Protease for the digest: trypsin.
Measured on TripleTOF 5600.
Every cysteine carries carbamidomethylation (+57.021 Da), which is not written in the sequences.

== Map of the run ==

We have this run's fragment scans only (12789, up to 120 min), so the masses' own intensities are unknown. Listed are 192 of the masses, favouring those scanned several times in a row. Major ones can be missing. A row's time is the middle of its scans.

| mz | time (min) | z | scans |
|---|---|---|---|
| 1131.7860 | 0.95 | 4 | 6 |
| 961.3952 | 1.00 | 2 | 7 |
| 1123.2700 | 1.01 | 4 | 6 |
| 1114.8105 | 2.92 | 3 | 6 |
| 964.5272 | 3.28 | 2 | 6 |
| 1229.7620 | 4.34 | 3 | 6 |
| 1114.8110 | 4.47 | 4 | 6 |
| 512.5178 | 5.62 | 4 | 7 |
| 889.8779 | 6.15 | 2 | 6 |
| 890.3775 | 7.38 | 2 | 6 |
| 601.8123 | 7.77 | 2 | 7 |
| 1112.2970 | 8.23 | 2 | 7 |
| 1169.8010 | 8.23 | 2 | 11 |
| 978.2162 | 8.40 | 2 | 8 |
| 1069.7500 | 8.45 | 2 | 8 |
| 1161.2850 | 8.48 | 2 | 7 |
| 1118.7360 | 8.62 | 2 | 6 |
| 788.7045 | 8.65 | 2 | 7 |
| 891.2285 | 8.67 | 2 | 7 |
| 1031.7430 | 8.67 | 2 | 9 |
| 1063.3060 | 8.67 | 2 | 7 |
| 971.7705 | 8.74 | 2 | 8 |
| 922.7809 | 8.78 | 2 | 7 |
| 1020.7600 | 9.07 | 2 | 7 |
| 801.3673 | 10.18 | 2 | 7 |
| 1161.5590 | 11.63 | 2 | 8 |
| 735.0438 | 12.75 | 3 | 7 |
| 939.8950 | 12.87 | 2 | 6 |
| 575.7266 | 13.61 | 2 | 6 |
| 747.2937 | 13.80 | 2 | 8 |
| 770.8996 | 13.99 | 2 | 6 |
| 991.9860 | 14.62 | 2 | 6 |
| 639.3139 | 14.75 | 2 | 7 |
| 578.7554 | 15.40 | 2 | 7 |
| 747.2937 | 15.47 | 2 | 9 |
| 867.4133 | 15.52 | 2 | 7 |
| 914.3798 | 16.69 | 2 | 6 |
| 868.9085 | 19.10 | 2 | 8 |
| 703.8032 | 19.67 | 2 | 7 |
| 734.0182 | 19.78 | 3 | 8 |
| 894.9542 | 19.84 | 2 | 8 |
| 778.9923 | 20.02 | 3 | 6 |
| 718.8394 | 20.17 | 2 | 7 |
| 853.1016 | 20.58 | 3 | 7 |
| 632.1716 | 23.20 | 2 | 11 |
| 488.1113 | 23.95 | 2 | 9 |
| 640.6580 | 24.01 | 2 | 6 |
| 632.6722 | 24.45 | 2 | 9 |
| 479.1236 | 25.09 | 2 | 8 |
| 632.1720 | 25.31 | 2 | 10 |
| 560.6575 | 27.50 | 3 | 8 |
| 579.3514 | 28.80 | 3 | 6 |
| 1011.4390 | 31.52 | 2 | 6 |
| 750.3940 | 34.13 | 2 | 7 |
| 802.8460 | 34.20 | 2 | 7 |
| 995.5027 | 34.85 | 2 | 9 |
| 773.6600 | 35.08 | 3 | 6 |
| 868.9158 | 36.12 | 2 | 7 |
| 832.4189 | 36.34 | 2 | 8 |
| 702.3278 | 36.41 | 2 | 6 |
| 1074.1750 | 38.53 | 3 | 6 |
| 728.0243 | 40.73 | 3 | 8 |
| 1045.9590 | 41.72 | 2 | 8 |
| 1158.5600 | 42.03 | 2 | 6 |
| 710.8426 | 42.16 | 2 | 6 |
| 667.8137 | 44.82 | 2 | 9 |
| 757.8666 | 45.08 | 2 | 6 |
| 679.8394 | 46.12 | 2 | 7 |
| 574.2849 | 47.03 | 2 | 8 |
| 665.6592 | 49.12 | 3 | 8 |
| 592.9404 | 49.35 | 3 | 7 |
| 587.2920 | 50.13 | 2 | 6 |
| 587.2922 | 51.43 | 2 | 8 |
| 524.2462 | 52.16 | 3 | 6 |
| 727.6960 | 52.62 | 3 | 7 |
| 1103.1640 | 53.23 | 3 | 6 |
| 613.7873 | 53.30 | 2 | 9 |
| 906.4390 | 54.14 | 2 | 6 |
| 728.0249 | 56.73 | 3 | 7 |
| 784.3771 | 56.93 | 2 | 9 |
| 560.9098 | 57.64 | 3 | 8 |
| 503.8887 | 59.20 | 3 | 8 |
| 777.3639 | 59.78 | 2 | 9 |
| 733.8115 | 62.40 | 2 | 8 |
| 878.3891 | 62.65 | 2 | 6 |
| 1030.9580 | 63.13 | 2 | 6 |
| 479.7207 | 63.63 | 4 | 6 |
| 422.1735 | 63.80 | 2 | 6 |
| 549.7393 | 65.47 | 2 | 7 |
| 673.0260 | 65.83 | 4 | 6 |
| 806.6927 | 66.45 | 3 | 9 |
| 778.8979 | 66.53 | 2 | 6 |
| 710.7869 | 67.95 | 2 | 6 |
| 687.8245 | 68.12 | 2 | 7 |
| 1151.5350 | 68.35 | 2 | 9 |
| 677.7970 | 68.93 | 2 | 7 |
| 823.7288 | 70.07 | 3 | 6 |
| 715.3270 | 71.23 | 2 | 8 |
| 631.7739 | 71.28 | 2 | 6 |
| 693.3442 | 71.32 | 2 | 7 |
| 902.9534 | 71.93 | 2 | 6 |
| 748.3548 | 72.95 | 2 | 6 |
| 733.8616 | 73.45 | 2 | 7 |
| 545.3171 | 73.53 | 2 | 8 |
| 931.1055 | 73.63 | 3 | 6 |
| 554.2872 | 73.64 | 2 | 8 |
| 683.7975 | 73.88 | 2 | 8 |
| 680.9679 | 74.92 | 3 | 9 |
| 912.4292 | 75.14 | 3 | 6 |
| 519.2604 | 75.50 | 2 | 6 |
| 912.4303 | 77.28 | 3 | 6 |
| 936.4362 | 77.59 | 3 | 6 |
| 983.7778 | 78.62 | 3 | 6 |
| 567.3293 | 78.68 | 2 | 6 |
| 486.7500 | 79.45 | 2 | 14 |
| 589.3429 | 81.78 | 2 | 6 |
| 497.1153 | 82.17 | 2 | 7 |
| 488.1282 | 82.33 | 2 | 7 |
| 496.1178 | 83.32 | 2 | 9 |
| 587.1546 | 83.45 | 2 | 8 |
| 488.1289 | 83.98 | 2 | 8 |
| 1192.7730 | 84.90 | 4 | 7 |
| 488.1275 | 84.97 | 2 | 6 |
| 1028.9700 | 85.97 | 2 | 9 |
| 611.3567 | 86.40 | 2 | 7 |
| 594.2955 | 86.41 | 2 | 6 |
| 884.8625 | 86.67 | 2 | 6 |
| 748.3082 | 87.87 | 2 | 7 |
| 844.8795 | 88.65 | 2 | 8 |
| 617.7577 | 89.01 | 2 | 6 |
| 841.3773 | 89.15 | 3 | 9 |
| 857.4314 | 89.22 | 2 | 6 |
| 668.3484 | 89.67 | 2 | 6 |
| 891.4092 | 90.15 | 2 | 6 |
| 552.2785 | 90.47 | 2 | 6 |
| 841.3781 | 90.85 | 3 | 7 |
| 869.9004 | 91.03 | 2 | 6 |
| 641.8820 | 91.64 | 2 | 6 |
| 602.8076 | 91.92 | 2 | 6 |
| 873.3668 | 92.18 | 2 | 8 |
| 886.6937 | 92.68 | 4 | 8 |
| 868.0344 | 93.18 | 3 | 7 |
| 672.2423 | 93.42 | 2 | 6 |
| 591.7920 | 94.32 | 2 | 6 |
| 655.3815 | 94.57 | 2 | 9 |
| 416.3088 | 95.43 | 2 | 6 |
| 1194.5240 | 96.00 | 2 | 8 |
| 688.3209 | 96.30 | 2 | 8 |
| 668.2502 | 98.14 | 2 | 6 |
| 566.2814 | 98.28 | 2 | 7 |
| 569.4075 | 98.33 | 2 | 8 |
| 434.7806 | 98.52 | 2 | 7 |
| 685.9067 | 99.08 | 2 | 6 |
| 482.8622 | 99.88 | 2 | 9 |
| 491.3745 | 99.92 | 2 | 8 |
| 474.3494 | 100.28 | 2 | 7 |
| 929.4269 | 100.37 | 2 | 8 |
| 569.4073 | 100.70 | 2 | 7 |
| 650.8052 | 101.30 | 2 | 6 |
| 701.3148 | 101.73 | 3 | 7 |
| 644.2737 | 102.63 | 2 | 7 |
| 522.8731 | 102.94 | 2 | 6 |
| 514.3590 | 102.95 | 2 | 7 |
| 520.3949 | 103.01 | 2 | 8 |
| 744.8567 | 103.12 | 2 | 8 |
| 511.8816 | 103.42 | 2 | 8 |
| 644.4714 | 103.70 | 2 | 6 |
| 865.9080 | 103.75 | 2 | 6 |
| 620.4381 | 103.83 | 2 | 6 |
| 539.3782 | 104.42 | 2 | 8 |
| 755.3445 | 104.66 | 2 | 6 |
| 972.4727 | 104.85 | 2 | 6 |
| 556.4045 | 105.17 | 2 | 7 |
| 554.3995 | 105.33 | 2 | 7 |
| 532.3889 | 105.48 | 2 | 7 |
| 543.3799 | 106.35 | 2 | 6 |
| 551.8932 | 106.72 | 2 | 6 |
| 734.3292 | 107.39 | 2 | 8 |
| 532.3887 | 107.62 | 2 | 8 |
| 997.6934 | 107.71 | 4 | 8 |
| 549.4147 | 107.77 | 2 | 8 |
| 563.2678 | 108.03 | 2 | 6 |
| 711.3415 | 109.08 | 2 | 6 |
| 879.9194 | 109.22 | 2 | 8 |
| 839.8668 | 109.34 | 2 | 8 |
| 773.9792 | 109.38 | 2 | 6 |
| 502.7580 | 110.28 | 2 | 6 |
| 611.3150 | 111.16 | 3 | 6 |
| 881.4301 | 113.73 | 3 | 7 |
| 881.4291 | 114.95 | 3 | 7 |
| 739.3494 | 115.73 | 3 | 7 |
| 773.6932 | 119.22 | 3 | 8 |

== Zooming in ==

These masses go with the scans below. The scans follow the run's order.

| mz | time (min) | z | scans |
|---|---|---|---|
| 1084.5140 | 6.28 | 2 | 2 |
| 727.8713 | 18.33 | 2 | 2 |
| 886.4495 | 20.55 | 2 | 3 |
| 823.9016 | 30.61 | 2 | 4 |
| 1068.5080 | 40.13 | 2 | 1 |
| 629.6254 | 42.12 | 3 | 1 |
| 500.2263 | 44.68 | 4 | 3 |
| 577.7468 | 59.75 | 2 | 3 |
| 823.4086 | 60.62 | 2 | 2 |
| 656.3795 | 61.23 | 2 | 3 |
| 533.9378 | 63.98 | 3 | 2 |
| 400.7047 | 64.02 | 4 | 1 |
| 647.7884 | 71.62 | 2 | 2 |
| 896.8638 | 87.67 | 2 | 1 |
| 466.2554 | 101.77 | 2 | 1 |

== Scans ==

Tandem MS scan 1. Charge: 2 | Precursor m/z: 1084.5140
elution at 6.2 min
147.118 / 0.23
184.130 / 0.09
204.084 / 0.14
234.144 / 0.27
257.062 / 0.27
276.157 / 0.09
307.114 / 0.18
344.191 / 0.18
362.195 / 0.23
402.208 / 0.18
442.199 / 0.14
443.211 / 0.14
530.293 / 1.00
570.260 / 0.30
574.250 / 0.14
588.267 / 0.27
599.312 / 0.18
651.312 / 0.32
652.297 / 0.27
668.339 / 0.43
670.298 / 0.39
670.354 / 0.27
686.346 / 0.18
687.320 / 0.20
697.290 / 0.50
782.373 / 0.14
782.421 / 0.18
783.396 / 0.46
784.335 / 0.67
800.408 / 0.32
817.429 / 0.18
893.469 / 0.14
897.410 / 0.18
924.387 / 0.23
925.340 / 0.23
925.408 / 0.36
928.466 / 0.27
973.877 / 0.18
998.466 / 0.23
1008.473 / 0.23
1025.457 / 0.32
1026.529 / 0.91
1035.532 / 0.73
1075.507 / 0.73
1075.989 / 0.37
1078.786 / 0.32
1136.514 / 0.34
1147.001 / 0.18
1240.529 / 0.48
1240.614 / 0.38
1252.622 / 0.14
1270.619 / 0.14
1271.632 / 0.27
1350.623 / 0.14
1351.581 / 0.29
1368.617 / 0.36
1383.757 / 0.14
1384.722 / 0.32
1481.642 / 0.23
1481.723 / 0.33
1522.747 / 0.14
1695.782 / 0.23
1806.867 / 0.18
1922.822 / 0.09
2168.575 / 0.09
Interpretation: LNSGTDVLQSQQISS[+79.9663]PAQSK (0.98)
Fragment annotation: y2 = 234.144, y3-18 = 344.191, y5 = 530.293, b6-18 = 570.260, b6 = 588.267, y6-98 = 599.312, b7-17 = 670.298, y7-98 = 686.346, b7 = 687.320, y6 = 697.290, y14-17^2 = 782.373, b8-17 = 783.396, y7 = 784.335, b8 = 800.408, y8 = 897.410, b9 = 928.466, b10-17 = 998.466, y9 = 1025.457, precursor-98^2 = 1035.532, precursor-18^2 = 1075.507, precursor-17^2 = 1075.989, y10-17 = 1136.514, y12-98 = 1270.619, b12 = 1271.632, y12-18 = 1350.623, y12-17 = 1351.581, y12 = 1368.617, b13 = 1384.722, y13 = 1481.723, y15 = 1695.782

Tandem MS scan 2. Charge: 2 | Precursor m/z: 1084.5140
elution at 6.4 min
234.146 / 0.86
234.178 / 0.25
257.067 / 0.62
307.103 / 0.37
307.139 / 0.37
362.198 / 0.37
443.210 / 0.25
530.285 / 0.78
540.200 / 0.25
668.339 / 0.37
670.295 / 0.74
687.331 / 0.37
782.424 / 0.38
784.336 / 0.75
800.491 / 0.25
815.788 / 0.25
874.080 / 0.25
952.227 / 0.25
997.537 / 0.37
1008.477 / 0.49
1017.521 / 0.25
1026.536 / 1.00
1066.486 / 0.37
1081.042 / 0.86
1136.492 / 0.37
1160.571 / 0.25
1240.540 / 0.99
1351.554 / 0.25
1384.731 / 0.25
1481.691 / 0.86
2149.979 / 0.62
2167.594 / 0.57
The same precursor as scan 1 and at about the same time. Recurring here: that scan's b7, b13, y2, y5, y7 and y13.
Interpretation: LNSGTDVLQSQQISS[+79.9663]PAQSK (0.70) / LNSGTDVLQSQQIS[+79.9663]SPAQSK (0.15)
The peaks do not settle the modification site.
Fragment annotation (best match): y2 = 234.146, y3 = 362.198, y5 = 530.285, b7-17 = 670.295, b7 = 687.331, y7 = 784.336, y10-17 = 1136.492, y11 = 1240.540, b13 = 1384.731, y13 = 1481.691

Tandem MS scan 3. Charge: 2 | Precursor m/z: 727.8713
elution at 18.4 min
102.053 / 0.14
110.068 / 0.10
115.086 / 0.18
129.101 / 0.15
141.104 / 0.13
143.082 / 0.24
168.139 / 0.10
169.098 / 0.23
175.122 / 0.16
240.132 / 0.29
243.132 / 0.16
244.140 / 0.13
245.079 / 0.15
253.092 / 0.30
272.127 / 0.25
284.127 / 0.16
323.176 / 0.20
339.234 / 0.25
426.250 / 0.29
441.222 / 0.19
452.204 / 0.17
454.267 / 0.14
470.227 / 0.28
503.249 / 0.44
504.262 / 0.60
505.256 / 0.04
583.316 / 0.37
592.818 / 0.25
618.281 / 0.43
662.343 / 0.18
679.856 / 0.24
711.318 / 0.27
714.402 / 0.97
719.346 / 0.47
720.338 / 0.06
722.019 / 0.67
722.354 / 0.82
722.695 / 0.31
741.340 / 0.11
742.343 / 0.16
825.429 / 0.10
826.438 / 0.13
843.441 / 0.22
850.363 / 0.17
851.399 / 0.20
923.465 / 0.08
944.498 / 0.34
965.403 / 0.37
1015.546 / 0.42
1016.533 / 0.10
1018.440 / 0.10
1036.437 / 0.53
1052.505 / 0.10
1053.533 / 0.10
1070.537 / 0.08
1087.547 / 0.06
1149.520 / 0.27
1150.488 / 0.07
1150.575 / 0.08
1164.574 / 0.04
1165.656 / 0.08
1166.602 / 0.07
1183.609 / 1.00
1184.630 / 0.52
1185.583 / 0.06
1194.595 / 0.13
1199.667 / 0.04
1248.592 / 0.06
Interpretation: AAEPAATEPLKDEL (0.99)
Fragment annotation: immonium E = 102.053, a2 = 115.086, b2 = 143.082, int PAA = 240.132, y2-18 = 243.132, b3 = 272.127, int PLKD = 454.267, int PAATE = 470.227, y4 = 504.262, y11-18^2 = 583.316, y6 = 714.402, precursor-17^2 = 719.346, b8 = 741.340, y7-18 = 825.429, y7 = 843.441, y8 = 944.498, y9 = 1015.546, y11-17 = 1166.602, y11 = 1183.609, b12 = 1194.595

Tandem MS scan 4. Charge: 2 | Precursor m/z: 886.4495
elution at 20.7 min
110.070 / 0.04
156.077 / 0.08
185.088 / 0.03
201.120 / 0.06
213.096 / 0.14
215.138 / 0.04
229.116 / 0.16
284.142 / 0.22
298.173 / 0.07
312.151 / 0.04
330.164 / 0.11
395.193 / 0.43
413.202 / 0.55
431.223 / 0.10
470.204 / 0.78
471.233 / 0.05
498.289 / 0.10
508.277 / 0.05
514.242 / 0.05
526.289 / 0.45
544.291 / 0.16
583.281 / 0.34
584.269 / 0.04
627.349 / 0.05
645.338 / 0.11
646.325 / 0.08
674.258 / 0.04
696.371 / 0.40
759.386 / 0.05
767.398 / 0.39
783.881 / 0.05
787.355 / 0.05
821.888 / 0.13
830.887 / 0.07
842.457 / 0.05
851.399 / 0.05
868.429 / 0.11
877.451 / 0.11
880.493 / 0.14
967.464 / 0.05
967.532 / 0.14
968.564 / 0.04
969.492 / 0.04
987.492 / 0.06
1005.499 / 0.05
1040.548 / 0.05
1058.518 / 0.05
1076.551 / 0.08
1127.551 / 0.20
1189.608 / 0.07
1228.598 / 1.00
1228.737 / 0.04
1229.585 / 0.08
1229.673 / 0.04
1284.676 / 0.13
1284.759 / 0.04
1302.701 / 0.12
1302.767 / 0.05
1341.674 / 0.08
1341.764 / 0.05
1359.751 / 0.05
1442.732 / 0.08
Interpretation: DLTTITCSLALLGEAGH (0.99)
Fragment annotation: immonium H = 110.070, y1 = 156.077, a2 = 201.120, y2 = 213.096, int LT = 215.138, b2 = 229.116, b3-18 = 312.151, b3 = 330.164, b4-18 = 413.202, y5 = 470.204, b5-18 = 526.289, b5 = 544.291, y6 = 583.281, b6 = 645.338, y7 = 696.371, y8 = 767.398, b7-18 = 787.355, precursor-18^2 = 877.451, y9 = 880.493, y10 = 967.532, b9-18 = 987.492, b9 = 1005.499, b10-18 = 1058.518, y11 = 1127.551, b11 = 1189.608, y12 = 1228.598, b12-18 = 1284.676, b12 = 1302.701, y13 = 1341.674, y14 = 1442.732

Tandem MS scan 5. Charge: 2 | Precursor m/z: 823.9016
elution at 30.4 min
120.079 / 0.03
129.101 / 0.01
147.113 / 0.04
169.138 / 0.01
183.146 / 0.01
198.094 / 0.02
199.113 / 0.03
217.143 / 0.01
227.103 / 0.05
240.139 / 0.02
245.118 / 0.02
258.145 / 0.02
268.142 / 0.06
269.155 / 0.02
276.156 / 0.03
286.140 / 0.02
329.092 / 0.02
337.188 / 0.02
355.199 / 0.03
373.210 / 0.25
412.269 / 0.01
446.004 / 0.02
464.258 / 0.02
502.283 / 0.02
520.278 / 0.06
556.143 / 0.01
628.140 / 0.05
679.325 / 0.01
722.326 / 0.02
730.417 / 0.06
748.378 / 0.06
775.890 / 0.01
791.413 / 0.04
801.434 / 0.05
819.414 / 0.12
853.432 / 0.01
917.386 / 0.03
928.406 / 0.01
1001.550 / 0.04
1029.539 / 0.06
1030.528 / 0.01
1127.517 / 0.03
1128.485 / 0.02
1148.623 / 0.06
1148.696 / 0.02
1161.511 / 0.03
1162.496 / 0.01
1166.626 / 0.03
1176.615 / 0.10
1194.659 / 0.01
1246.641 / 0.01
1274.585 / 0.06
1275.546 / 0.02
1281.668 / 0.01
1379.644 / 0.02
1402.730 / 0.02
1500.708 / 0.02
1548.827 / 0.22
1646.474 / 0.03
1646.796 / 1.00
Interpretation: [-17.0265]-QRPVS[+79.9663]QSAPLFPEK (0.55) / [-17.0265]-QRPVSQS[+79.9663]APLFPEK (0.45)
The peaks do not settle the modification site.
Fragment annotation (best match): immonium F = 120.079, y1-18 = 129.101, y1 = 147.113, y2-18 = 258.145, b2 = 268.142, y2 = 276.156, y3-18 = 355.199, y3 = 373.210, b4 = 464.258, y4 = 520.278, y6 = 730.417, b7-98 = 748.378, b8-98 = 819.414, b8 = 917.386, b10-98 = 1029.539, b10 = 1127.517, b11-98 = 1176.615, b11 = 1274.585, y12-98 = 1281.668, y12 = 1379.644, b13-98 = 1402.730, b13 = 1500.708, precursor = 1646.796

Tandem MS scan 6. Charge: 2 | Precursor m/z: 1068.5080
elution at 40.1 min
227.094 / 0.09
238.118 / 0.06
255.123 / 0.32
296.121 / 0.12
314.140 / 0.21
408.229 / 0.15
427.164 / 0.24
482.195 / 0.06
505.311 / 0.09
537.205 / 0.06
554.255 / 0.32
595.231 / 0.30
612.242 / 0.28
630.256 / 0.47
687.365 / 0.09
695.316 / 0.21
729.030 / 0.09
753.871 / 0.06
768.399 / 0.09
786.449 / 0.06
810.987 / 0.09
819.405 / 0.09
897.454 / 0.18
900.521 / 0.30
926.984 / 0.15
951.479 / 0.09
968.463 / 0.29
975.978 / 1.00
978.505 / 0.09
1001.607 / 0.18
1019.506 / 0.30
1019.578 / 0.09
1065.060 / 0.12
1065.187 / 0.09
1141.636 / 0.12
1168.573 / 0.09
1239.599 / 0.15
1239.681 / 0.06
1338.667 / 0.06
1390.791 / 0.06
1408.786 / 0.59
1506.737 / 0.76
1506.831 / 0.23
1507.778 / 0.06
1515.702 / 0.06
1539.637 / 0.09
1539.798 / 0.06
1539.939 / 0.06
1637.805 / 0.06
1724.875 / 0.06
Interpretation: NAPESMPAVAST[+79.9663]PANLSTAVK (0.70) / NAPESMPAVAS[+79.9663]TPANLSTAVK (0.10)
The peaks do not settle the modification site.
Fragment annotation (best match): b5-17 = 482.195, b6-18 = 612.242, b6 = 630.256, y15^2 = 753.871, y8-17 = 786.449, y16^2 = 819.405, y9 = 900.521, y19-98^2 = 926.984, b10 = 968.463, y19^2 = 975.978, precursor-98^2 = 1019.506, y12-98 = 1141.636, y11 = 1168.573, y12 = 1239.599, y13 = 1338.667, y15-98 = 1408.786, y15 = 1506.737, y16-98 = 1539.798, y16 = 1637.805

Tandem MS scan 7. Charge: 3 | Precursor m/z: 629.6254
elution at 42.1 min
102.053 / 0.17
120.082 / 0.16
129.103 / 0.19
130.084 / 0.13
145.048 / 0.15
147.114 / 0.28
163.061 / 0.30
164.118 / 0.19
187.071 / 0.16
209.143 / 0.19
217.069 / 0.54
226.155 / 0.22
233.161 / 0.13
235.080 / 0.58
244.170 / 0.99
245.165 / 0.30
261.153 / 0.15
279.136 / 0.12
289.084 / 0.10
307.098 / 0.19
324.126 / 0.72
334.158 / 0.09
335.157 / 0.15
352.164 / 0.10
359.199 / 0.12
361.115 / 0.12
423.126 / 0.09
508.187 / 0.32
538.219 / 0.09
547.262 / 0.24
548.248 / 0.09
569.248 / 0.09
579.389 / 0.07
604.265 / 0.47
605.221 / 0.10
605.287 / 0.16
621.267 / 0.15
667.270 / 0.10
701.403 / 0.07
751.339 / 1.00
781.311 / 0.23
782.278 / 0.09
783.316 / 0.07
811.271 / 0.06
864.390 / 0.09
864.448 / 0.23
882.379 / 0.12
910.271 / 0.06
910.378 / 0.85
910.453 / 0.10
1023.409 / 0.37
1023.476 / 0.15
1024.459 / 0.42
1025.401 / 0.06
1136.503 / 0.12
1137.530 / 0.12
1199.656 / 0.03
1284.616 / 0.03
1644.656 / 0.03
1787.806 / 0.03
Interpretation: HVDEGEGGEIIFGGMDPK (0.99)
Fragment annotation: immonium F = 120.082, y1-18 = 129.103, y1-17 = 130.084, y1 = 147.114, a2 = 209.143, y2-18 = 226.155, y2 = 244.170, b3 = 352.164, y3 = 359.199, b5 = 538.219, y5 = 547.262, y6 = 604.265, b6 = 667.270, y7 = 751.339, b8 = 781.311, b11 = 1136.503

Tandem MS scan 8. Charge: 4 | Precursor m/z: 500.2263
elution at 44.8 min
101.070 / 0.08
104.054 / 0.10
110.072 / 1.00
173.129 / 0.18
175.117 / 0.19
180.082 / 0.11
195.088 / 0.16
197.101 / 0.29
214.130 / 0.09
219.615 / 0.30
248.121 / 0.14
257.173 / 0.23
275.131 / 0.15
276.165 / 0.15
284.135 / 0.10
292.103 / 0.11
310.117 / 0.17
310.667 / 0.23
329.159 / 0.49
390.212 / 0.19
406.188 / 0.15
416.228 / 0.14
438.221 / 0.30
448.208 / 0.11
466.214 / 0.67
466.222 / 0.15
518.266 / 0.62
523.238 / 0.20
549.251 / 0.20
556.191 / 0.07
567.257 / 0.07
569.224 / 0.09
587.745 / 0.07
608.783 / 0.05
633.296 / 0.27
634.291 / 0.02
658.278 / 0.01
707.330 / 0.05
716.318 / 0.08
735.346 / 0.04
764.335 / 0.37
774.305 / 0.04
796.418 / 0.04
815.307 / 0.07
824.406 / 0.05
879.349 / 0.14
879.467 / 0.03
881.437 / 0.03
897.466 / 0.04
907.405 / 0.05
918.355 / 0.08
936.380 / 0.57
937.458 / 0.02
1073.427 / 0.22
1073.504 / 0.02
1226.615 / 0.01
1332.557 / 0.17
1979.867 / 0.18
Interpretation: GRDHTVSATHGDMDQNTR (0.99)
Fragment annotation: immonium Q = 101.070, immonium M = 104.054, immonium H = 110.072, y1 = 175.117, int HG = 195.088, b2-17 = 197.101, b2 = 214.130, b5-18^2 = 275.131, y2 = 276.165, b5^2 = 284.135, int HGD = 310.117, b3 = 329.159, y3 = 390.212, a4 = 438.221, b4-18 = 448.208, b4 = 466.214, y4 = 518.266, b10-17^2 = 523.238, b5-18 = 549.251, b5 = 567.257, y10^2 = 587.745, b12-18^2 = 608.783, y5 = 633.296, y12-17^2 = 658.278, y13^2 = 716.318, b7-18 = 735.346, y6 = 764.335, b8 = 824.406, y7 = 879.349, y8-18 = 918.355, y8 = 936.380, y9 = 1073.427, y12 = 1332.557

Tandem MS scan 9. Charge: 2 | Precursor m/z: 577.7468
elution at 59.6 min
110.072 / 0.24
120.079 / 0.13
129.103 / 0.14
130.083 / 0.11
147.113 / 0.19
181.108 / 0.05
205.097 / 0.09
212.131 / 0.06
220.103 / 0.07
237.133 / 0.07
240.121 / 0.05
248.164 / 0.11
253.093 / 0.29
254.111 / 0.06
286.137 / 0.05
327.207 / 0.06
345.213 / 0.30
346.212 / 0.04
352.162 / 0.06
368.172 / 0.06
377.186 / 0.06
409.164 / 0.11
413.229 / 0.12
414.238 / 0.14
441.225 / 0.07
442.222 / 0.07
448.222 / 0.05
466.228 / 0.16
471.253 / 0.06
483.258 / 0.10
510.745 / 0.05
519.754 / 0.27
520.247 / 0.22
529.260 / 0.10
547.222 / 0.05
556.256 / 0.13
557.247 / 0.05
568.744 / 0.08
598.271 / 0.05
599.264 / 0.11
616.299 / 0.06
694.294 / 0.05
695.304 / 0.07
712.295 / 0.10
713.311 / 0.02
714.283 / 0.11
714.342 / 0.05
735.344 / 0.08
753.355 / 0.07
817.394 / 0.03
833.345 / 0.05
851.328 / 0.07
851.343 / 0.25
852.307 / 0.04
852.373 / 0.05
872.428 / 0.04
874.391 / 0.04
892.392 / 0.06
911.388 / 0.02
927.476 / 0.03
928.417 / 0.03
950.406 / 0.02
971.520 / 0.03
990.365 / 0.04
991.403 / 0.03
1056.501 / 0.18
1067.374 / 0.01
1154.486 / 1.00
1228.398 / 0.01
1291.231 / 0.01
Interpretation: FGVHDSS[+79.9663]PTK (0.95)
Fragment annotation: immonium H = 110.072, immonium F = 120.079, y1-18 = 129.103, y1 = 147.113, b2 = 205.097, y2 = 248.164, y3-18 = 327.207, y3 = 345.213, int VHD = 352.162, y7-98^2 = 377.186, a4 = 413.229, y4-98 = 414.238, b4 = 441.225, b5 = 556.256, precursor-18^2 = 568.744, y6-98 = 616.299, b7-98 = 712.295, y6 = 714.283, y7-98 = 753.355, y7 = 851.328, y8 = 950.406, b9-18 = 990.365, precursor = 1154.486

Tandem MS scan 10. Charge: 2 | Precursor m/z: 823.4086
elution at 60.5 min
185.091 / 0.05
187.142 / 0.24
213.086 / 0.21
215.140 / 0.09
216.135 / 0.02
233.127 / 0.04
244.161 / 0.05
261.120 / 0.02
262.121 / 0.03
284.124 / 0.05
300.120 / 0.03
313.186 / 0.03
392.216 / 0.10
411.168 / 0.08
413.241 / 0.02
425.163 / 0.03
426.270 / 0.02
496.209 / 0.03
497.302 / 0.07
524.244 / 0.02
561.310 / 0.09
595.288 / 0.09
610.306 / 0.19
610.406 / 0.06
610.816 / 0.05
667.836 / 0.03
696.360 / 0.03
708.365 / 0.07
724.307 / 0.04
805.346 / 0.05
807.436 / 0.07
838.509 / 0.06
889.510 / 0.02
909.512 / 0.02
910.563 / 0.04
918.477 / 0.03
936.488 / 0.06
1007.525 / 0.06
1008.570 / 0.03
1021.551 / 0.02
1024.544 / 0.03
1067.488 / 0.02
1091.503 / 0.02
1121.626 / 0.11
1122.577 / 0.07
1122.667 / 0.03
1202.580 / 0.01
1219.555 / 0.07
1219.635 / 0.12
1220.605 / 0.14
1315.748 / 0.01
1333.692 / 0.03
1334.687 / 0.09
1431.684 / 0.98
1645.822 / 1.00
Interpretation: TLPDPDAEVIALS[+79.9663]PK (0.99)
Fragment annotation: a2 = 187.142, b2 = 215.140, y2 = 244.161, int PDA = 284.124, y3-98 = 313.186, y3 = 411.168, int AEVI = 413.241, y4-98 = 426.270, int PDPDA = 496.209, y5-98 = 497.302, y4 = 524.244, y11-98^2 = 561.310, y5 = 595.288, y11^2 = 610.306, y6 = 708.365, y7 = 807.436, y8-98 = 838.509, y8-18 = 918.477, y8 = 936.488, y9 = 1007.525, y11-98 = 1121.626, b11 = 1122.577, y11-17 = 1202.580, y13-98 = 1333.692, y13 = 1431.684, precursor = 1645.822

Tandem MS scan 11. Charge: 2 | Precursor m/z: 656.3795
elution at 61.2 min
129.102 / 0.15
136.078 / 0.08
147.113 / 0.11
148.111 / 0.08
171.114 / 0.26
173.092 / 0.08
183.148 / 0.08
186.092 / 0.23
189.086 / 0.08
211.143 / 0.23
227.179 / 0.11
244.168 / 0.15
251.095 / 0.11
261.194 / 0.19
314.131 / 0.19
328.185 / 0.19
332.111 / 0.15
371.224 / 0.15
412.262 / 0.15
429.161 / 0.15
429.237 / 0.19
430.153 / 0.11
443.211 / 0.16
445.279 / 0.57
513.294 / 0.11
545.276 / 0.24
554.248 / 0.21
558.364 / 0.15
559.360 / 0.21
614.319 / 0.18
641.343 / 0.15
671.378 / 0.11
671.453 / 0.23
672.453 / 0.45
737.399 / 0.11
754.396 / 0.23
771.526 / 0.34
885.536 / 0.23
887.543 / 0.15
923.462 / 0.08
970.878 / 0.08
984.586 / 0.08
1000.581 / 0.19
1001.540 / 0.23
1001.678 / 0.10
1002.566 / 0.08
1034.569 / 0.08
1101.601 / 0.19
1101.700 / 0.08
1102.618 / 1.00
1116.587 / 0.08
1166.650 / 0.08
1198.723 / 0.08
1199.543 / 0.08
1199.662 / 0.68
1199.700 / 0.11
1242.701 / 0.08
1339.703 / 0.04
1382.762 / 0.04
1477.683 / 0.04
Interpretation: LPTDDVLLGQIK (0.99)
Fragment annotation: y1-18 = 129.102, y1 = 147.113, a2 = 183.148, b2 = 211.143, int DVL = 328.185, int TDD = 332.111, y3-17 = 371.224, int PTDD = 429.161, y4 = 445.279, y5 = 558.364, y6 = 671.453, b7 = 754.396, y8 = 885.536, y9 = 1000.581, b10-18 = 1034.569, y10 = 1101.601

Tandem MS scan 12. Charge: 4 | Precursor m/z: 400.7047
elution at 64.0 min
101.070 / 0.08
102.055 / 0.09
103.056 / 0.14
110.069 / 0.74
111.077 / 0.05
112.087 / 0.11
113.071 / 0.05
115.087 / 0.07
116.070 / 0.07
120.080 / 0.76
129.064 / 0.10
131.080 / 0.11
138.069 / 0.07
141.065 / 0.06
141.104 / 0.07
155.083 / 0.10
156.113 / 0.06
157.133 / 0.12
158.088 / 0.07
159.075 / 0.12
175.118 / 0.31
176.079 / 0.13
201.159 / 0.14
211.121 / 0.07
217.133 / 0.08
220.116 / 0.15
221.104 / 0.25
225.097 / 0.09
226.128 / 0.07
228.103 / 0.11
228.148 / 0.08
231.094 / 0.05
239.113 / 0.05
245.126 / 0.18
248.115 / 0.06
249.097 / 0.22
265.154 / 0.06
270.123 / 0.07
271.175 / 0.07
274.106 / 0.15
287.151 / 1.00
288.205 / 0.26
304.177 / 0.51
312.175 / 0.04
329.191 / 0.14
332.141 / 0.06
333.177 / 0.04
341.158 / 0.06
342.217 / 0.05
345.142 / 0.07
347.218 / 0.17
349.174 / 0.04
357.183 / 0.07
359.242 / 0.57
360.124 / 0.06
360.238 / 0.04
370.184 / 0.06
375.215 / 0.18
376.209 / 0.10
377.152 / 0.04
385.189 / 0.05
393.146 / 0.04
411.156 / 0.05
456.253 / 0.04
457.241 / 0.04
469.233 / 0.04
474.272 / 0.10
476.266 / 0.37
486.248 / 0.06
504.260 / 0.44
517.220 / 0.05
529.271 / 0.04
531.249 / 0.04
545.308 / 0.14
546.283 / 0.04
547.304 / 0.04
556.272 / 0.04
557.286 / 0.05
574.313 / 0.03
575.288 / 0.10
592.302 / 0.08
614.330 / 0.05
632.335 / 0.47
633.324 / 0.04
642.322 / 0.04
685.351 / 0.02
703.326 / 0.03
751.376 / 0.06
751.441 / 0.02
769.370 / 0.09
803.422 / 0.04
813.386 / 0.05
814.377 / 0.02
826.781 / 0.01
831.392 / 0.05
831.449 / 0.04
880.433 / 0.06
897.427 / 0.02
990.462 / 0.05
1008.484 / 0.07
Interpretation: FRAEAQQHSADAIR (0.99)
Fragment annotation: immonium Q = 101.070, immonium E = 102.055, immonium H = 110.069, immonium R-17 = 112.087, immonium F = 120.080, int SA-18 = 141.065, int SA = 159.075, y1 = 175.118, int RA = 228.148, y2-17 = 271.175, int SAD = 274.106, b2-17 = 287.151, y2 = 288.205, b2 = 304.177, y3-17 = 342.217, int SADA = 345.142, a3 = 347.218, y3 = 359.242, b3 = 375.215, y4-18 = 456.253, y4-17 = 457.241, y4 = 474.272, a4 = 476.266, b4-18 = 486.248, b4 = 504.260, y5 = 545.308, a5 = 547.304, b5-18 = 557.286, b5 = 575.288, y6-18 = 614.330, y6 = 632.335, b6-18 = 685.351, y7-18 = 751.376, b7-18 = 813.386, b7-17 = 814.377, y8-17 = 880.433, y9-17 = 1008.484

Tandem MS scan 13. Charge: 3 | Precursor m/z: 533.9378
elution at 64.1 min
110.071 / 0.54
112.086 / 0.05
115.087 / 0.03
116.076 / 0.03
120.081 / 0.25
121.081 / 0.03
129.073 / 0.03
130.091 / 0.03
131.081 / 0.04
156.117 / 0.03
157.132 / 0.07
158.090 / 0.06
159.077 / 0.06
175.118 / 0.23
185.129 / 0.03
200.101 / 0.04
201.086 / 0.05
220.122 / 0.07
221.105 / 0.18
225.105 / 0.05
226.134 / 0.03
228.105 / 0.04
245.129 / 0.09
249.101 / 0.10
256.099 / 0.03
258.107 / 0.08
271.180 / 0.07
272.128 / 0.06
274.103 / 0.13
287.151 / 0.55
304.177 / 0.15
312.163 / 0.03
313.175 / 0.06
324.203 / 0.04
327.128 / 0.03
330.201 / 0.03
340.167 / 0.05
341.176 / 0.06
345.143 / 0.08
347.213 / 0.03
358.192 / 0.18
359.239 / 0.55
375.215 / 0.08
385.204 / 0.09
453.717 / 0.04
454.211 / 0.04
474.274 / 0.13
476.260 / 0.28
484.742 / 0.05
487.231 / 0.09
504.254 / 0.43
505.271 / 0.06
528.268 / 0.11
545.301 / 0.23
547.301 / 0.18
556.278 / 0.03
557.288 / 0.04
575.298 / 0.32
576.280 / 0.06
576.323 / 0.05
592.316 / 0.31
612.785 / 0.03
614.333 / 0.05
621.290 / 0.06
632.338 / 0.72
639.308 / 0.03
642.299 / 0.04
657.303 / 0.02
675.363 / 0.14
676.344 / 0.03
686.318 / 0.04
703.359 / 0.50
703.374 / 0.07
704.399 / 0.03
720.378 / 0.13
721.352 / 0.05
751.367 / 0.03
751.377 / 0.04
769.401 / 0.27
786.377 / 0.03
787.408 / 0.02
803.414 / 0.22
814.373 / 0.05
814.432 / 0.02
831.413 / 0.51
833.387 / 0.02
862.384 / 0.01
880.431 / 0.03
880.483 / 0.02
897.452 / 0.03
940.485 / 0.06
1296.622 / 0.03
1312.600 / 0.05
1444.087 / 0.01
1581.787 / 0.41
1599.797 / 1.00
Same neutral mass as scan 12, in a different charge state and at about the same time. The peaks in common include that scan's b3, b4, b5, y1, y3, y4, y5 and y6.
Interpretation: FRAEAQQHSADAIR (0.99)
Fragment annotation: immonium H = 110.071, immonium R-17 = 112.086, immonium F = 120.081, int SA-28 = 131.081, y1-17 = 158.090, int SA = 159.077, y1 = 175.118, int AI = 185.129, int AE = 201.086, int ADA = 258.107, y2-17 = 271.180, int SAD = 274.103, b2-17 = 287.151, b2 = 304.177, int SADA = 345.143, a3 = 347.213, b3-17 = 358.192, y3 = 359.239, b3 = 375.215, y7^2 = 385.204, y4 = 474.274, a4 = 476.260, b8^2 = 484.742, b4-17 = 487.231, b4 = 504.254, precursor-17^3 = 528.268, y5 = 545.301, a5 = 547.301, b5-18 = 557.288, b5 = 575.298, b11-17^2 = 612.785, y6-18 = 614.333, b11^2 = 621.290, y6 = 632.338, a6 = 675.363, b6-17 = 686.318, b6 = 703.359, y7-18 = 751.377, y7 = 769.401, a7 = 803.414, b7-17 = 814.373, b7 = 831.413, y8-17 = 880.431, y8 = 897.452, y12 = 1296.622, b12 = 1312.600, precursor = 1599.797

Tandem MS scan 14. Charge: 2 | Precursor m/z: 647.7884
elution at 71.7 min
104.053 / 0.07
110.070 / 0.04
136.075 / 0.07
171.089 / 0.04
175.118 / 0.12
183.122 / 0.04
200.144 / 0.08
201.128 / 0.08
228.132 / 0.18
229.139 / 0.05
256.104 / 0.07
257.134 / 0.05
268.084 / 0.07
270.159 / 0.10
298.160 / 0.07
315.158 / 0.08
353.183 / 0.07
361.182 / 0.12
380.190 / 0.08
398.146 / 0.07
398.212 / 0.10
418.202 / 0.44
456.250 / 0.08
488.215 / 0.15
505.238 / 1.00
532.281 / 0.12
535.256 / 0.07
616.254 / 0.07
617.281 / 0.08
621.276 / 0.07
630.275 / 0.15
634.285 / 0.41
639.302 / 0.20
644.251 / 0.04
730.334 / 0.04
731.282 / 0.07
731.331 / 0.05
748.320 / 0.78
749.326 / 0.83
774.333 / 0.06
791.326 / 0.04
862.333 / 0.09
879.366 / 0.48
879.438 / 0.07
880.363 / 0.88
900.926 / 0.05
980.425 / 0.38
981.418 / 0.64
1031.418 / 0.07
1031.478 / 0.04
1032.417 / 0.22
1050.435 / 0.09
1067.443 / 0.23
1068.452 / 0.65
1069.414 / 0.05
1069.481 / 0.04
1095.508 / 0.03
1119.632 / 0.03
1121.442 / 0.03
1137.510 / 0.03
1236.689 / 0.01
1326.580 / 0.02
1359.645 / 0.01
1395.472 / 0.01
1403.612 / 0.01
Interpretation: GGLSTMNESGGER (0.99)
Fragment annotation: immonium M = 104.053, y1 = 175.118, b3 = 228.132, y3 = 361.182, y4 = 418.202, y5-17 = 488.215, y5 = 505.238, y6 = 634.285, y7-17 = 731.282, y7 = 748.320, y8-17 = 862.333, y8 = 879.366, y9 = 980.425, y10-17 = 1050.435, y10 = 1067.443

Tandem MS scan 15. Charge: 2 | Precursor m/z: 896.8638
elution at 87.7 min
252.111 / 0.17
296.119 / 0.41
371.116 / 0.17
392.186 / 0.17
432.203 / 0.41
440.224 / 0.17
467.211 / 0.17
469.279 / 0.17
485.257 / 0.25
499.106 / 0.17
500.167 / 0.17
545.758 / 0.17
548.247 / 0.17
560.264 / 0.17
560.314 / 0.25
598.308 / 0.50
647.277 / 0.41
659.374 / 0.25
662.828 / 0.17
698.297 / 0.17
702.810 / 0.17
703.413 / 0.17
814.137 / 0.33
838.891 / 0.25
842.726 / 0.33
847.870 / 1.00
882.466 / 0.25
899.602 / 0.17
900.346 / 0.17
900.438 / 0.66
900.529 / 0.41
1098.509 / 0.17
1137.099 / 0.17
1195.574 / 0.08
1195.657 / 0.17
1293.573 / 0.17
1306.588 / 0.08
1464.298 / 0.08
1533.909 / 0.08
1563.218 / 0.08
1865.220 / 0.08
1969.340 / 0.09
Interpretation: [-17.0265]-QGSDEPESPGS[+79.9663]VKPCR (0.70) / [-17.0265]-QGSDEPES[+79.9663]PGSVKPCR (0.20)
The peaks do not settle the modification site.
Fragment annotation (best match): b4 = 371.116, y3 = 432.203, y9-98^2 = 485.257, b5 = 500.167, y11-98^2 = 598.308, y11^2 = 647.277, y5 = 659.374, y12-98^2 = 662.828, y12-18^2 = 702.810, precursor-98^2 = 847.870, y8-98 = 882.466, y11-98 = 1195.574, y11 = 1293.573

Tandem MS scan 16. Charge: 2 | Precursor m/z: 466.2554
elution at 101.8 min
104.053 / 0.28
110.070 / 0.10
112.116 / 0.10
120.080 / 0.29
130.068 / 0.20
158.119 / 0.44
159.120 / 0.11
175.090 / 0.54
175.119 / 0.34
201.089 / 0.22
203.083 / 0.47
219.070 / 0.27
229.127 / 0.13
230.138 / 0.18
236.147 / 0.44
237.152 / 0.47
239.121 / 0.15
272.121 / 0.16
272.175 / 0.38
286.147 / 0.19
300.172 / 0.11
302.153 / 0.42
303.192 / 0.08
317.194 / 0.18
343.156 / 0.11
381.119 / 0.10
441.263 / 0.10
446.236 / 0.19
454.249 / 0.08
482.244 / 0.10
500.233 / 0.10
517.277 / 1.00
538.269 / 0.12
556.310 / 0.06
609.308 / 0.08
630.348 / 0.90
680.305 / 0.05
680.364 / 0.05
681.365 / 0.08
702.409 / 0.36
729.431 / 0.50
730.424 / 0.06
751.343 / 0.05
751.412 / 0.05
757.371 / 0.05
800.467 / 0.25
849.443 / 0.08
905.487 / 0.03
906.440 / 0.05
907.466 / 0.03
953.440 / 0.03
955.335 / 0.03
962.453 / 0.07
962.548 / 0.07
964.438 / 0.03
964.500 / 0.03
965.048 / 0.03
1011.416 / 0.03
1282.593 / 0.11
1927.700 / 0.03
Interpretation: MAVLAEAAR (0.99)
Fragment annotation: immonium M = 104.053, a2 = 175.090, y1 = 175.119, int AE = 201.089, b2 = 203.083, y2-17 = 229.127, y3-17 = 300.172, b3 = 302.153, y3 = 317.194, y4 = 446.236, y5 = 517.277, y6 = 630.348, y7 = 729.431, y8 = 800.467

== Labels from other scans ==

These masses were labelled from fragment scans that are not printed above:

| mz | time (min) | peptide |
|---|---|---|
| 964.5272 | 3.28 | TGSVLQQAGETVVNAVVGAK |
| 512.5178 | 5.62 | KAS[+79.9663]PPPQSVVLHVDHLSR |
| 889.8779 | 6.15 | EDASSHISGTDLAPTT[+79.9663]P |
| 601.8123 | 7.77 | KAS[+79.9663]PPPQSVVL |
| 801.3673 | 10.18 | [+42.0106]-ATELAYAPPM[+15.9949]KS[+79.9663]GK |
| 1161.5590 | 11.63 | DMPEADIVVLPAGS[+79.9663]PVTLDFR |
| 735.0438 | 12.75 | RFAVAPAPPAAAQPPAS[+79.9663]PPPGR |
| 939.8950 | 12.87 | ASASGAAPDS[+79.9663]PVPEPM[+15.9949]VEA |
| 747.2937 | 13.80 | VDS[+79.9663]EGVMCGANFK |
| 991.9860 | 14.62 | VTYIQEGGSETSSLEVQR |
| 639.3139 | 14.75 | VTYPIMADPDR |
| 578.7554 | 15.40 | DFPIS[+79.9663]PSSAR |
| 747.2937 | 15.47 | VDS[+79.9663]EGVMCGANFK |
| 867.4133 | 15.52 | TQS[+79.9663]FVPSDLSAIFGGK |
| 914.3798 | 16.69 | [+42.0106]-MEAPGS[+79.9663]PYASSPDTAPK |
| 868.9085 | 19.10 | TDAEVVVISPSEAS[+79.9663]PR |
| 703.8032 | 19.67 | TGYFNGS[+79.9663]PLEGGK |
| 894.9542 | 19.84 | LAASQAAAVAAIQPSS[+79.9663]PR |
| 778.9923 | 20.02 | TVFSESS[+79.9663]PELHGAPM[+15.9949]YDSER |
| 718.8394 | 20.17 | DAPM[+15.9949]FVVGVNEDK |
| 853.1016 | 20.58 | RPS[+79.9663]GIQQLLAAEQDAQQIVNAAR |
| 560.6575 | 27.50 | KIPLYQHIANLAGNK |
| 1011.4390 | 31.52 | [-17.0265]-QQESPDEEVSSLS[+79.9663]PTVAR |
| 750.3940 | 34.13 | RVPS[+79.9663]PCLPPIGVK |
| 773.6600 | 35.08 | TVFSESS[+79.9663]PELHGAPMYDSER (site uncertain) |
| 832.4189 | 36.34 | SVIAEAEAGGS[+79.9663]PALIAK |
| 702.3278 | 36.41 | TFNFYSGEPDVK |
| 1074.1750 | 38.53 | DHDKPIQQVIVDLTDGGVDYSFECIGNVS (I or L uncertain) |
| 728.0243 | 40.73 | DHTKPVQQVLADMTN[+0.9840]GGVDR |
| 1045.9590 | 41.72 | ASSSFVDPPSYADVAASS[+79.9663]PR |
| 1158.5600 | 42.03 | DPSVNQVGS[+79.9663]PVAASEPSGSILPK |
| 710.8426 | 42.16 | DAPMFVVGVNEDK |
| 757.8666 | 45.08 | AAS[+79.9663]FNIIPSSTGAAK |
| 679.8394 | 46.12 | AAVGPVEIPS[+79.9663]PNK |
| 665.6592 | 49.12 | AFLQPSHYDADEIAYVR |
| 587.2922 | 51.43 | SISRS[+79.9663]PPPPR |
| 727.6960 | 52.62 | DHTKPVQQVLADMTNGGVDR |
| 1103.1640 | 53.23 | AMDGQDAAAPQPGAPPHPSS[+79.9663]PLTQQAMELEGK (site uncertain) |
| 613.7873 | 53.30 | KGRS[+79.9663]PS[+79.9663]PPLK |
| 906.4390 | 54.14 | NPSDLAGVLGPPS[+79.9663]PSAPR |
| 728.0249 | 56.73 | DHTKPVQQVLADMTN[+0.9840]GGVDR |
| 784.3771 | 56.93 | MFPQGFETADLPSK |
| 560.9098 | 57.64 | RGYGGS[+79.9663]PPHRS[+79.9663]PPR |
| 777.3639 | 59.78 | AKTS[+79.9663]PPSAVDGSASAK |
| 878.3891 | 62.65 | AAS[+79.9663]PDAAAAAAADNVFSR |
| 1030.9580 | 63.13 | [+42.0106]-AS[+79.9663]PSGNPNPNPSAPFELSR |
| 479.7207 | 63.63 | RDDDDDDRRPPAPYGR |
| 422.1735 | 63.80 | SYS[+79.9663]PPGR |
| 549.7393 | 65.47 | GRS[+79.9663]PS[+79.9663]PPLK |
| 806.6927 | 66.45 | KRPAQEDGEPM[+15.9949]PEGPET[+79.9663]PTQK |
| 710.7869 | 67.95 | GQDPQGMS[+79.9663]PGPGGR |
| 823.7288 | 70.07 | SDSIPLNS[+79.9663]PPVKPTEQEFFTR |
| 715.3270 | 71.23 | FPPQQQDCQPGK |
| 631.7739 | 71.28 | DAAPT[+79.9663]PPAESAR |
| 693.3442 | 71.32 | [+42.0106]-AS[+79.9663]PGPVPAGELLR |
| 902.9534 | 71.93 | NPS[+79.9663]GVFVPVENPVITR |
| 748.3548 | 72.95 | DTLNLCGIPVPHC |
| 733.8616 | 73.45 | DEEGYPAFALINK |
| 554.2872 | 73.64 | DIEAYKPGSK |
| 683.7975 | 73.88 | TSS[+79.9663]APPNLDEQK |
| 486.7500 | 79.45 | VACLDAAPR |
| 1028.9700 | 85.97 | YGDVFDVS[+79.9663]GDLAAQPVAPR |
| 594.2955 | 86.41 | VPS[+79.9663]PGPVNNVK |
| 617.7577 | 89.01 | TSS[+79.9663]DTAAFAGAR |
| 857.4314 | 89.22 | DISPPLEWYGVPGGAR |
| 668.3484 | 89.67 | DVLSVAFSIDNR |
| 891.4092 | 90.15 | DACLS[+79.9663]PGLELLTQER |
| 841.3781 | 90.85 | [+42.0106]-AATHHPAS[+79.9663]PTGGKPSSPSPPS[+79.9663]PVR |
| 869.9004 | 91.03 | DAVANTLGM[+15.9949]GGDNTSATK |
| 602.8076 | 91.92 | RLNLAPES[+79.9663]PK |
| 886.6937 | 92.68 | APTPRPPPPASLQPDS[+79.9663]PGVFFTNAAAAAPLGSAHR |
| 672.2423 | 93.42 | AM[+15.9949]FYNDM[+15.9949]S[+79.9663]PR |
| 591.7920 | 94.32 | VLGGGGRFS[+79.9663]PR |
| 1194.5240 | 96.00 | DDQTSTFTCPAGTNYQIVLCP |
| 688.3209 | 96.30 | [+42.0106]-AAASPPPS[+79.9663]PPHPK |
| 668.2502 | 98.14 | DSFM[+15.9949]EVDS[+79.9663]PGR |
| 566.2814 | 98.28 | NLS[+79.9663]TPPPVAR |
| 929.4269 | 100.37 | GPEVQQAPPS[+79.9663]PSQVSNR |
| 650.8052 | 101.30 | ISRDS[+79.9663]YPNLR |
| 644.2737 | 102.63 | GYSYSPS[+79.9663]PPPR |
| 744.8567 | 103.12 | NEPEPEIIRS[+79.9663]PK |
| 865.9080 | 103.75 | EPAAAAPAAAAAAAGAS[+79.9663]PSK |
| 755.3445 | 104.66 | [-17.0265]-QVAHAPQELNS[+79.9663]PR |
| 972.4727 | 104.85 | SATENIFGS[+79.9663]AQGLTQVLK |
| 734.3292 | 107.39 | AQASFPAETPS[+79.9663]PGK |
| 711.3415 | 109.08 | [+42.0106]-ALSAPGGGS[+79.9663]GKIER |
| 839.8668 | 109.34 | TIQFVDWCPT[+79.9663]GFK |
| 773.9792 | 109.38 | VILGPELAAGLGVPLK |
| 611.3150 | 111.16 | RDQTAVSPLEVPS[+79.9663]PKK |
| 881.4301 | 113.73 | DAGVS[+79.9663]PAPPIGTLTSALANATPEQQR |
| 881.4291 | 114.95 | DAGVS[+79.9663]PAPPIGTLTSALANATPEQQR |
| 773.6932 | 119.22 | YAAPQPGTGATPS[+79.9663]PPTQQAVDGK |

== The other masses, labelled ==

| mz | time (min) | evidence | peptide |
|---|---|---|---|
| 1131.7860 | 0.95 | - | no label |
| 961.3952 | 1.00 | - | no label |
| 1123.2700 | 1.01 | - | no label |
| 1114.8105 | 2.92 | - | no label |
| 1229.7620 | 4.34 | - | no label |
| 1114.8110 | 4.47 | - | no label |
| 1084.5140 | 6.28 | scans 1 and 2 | LNSGTDVLQSQQISS[+79.9663]PAQSK |
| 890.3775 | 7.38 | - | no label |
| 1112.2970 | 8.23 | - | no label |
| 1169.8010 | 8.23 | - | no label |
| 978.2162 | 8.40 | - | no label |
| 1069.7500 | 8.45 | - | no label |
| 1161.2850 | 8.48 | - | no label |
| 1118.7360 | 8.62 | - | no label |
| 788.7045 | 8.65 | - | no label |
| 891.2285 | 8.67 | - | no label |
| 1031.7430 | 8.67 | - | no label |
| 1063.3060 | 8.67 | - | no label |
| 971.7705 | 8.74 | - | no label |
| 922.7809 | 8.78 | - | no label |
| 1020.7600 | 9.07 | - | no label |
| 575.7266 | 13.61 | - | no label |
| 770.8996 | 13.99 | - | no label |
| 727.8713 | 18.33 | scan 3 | AAEPAATEPLKDEL |
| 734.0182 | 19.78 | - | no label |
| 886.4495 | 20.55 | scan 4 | DLTTITCSLALLGEAGH |
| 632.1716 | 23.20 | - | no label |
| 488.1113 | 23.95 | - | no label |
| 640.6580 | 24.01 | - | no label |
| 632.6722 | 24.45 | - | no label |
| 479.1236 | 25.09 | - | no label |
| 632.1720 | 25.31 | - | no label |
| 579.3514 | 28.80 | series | likely an ethoxylated polymer, in a series 44.026 Da apart in neutral mass |
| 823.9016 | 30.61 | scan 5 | [-17.0265]-QRPVS[+79.9663]QSAPLFPEK (site uncertain) |
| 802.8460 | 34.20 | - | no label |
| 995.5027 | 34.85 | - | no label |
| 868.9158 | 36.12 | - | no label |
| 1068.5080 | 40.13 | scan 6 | NAPESMPAVAST[+79.9663]PANLSTAVK (site uncertain) |
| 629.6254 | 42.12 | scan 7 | HVDEGEGGEIIFGGMDPK |
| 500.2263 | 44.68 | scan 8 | GRDHTVSATHGDMDQNTR |
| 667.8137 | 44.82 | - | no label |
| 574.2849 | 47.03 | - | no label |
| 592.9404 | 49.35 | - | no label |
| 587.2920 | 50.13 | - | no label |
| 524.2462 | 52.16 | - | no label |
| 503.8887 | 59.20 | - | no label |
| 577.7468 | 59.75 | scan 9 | FGVHDSS[+79.9663]PTK |
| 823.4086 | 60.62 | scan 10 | TLPDPDAEVIALS[+79.9663]PK |
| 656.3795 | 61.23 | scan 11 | LPTDDVLLGQIK |
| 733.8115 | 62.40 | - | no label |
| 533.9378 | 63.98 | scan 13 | FRAEAQQHSADAIR |
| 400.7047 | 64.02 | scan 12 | FRAEAQQHSADAIR |
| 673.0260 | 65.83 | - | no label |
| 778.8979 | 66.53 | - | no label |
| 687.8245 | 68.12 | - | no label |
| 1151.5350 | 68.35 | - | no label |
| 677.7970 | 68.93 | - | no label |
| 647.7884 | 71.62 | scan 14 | GGLSTMNESGGER |
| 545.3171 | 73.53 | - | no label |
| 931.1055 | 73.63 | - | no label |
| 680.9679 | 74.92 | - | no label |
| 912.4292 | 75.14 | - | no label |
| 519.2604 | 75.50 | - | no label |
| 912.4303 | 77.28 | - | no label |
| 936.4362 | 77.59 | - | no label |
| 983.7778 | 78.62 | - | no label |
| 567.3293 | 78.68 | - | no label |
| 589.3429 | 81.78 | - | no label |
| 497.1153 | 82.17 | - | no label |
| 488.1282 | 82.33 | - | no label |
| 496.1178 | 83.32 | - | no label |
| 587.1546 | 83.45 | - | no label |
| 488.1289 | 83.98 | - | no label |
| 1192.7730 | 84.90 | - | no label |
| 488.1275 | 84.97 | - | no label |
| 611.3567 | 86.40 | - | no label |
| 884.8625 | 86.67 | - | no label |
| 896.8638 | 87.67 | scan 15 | [-17.0265]-QGSDEPESPGS[+79.9663]VKPCR (site uncertain) |
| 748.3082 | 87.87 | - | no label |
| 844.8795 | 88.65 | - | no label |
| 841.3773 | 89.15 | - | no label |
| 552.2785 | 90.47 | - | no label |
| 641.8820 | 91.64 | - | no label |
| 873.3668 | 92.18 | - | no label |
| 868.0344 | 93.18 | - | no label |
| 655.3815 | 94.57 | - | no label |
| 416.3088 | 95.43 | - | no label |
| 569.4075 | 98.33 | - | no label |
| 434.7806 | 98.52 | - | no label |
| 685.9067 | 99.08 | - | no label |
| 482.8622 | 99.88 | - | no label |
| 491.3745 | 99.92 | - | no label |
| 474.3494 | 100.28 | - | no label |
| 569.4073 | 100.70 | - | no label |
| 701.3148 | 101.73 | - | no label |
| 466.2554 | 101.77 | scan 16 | MAVLAEAAR |
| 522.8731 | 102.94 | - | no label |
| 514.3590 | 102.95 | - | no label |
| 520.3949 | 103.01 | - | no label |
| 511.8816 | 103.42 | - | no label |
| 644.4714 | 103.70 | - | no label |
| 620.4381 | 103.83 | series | likely an ethoxylated polymer, in a series 44.026 Da apart in neutral mass |
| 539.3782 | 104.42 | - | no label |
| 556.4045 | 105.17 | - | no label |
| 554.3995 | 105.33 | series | likely an ethoxylated polymer, in a series 44.026 Da apart in neutral mass |
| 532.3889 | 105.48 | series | likely an ethoxylated polymer, in a series 44.026 Da apart in neutral mass |
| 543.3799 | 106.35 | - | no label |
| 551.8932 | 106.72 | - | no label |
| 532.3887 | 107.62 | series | likely an ethoxylated polymer, in a series 44.026 Da apart in neutral mass |
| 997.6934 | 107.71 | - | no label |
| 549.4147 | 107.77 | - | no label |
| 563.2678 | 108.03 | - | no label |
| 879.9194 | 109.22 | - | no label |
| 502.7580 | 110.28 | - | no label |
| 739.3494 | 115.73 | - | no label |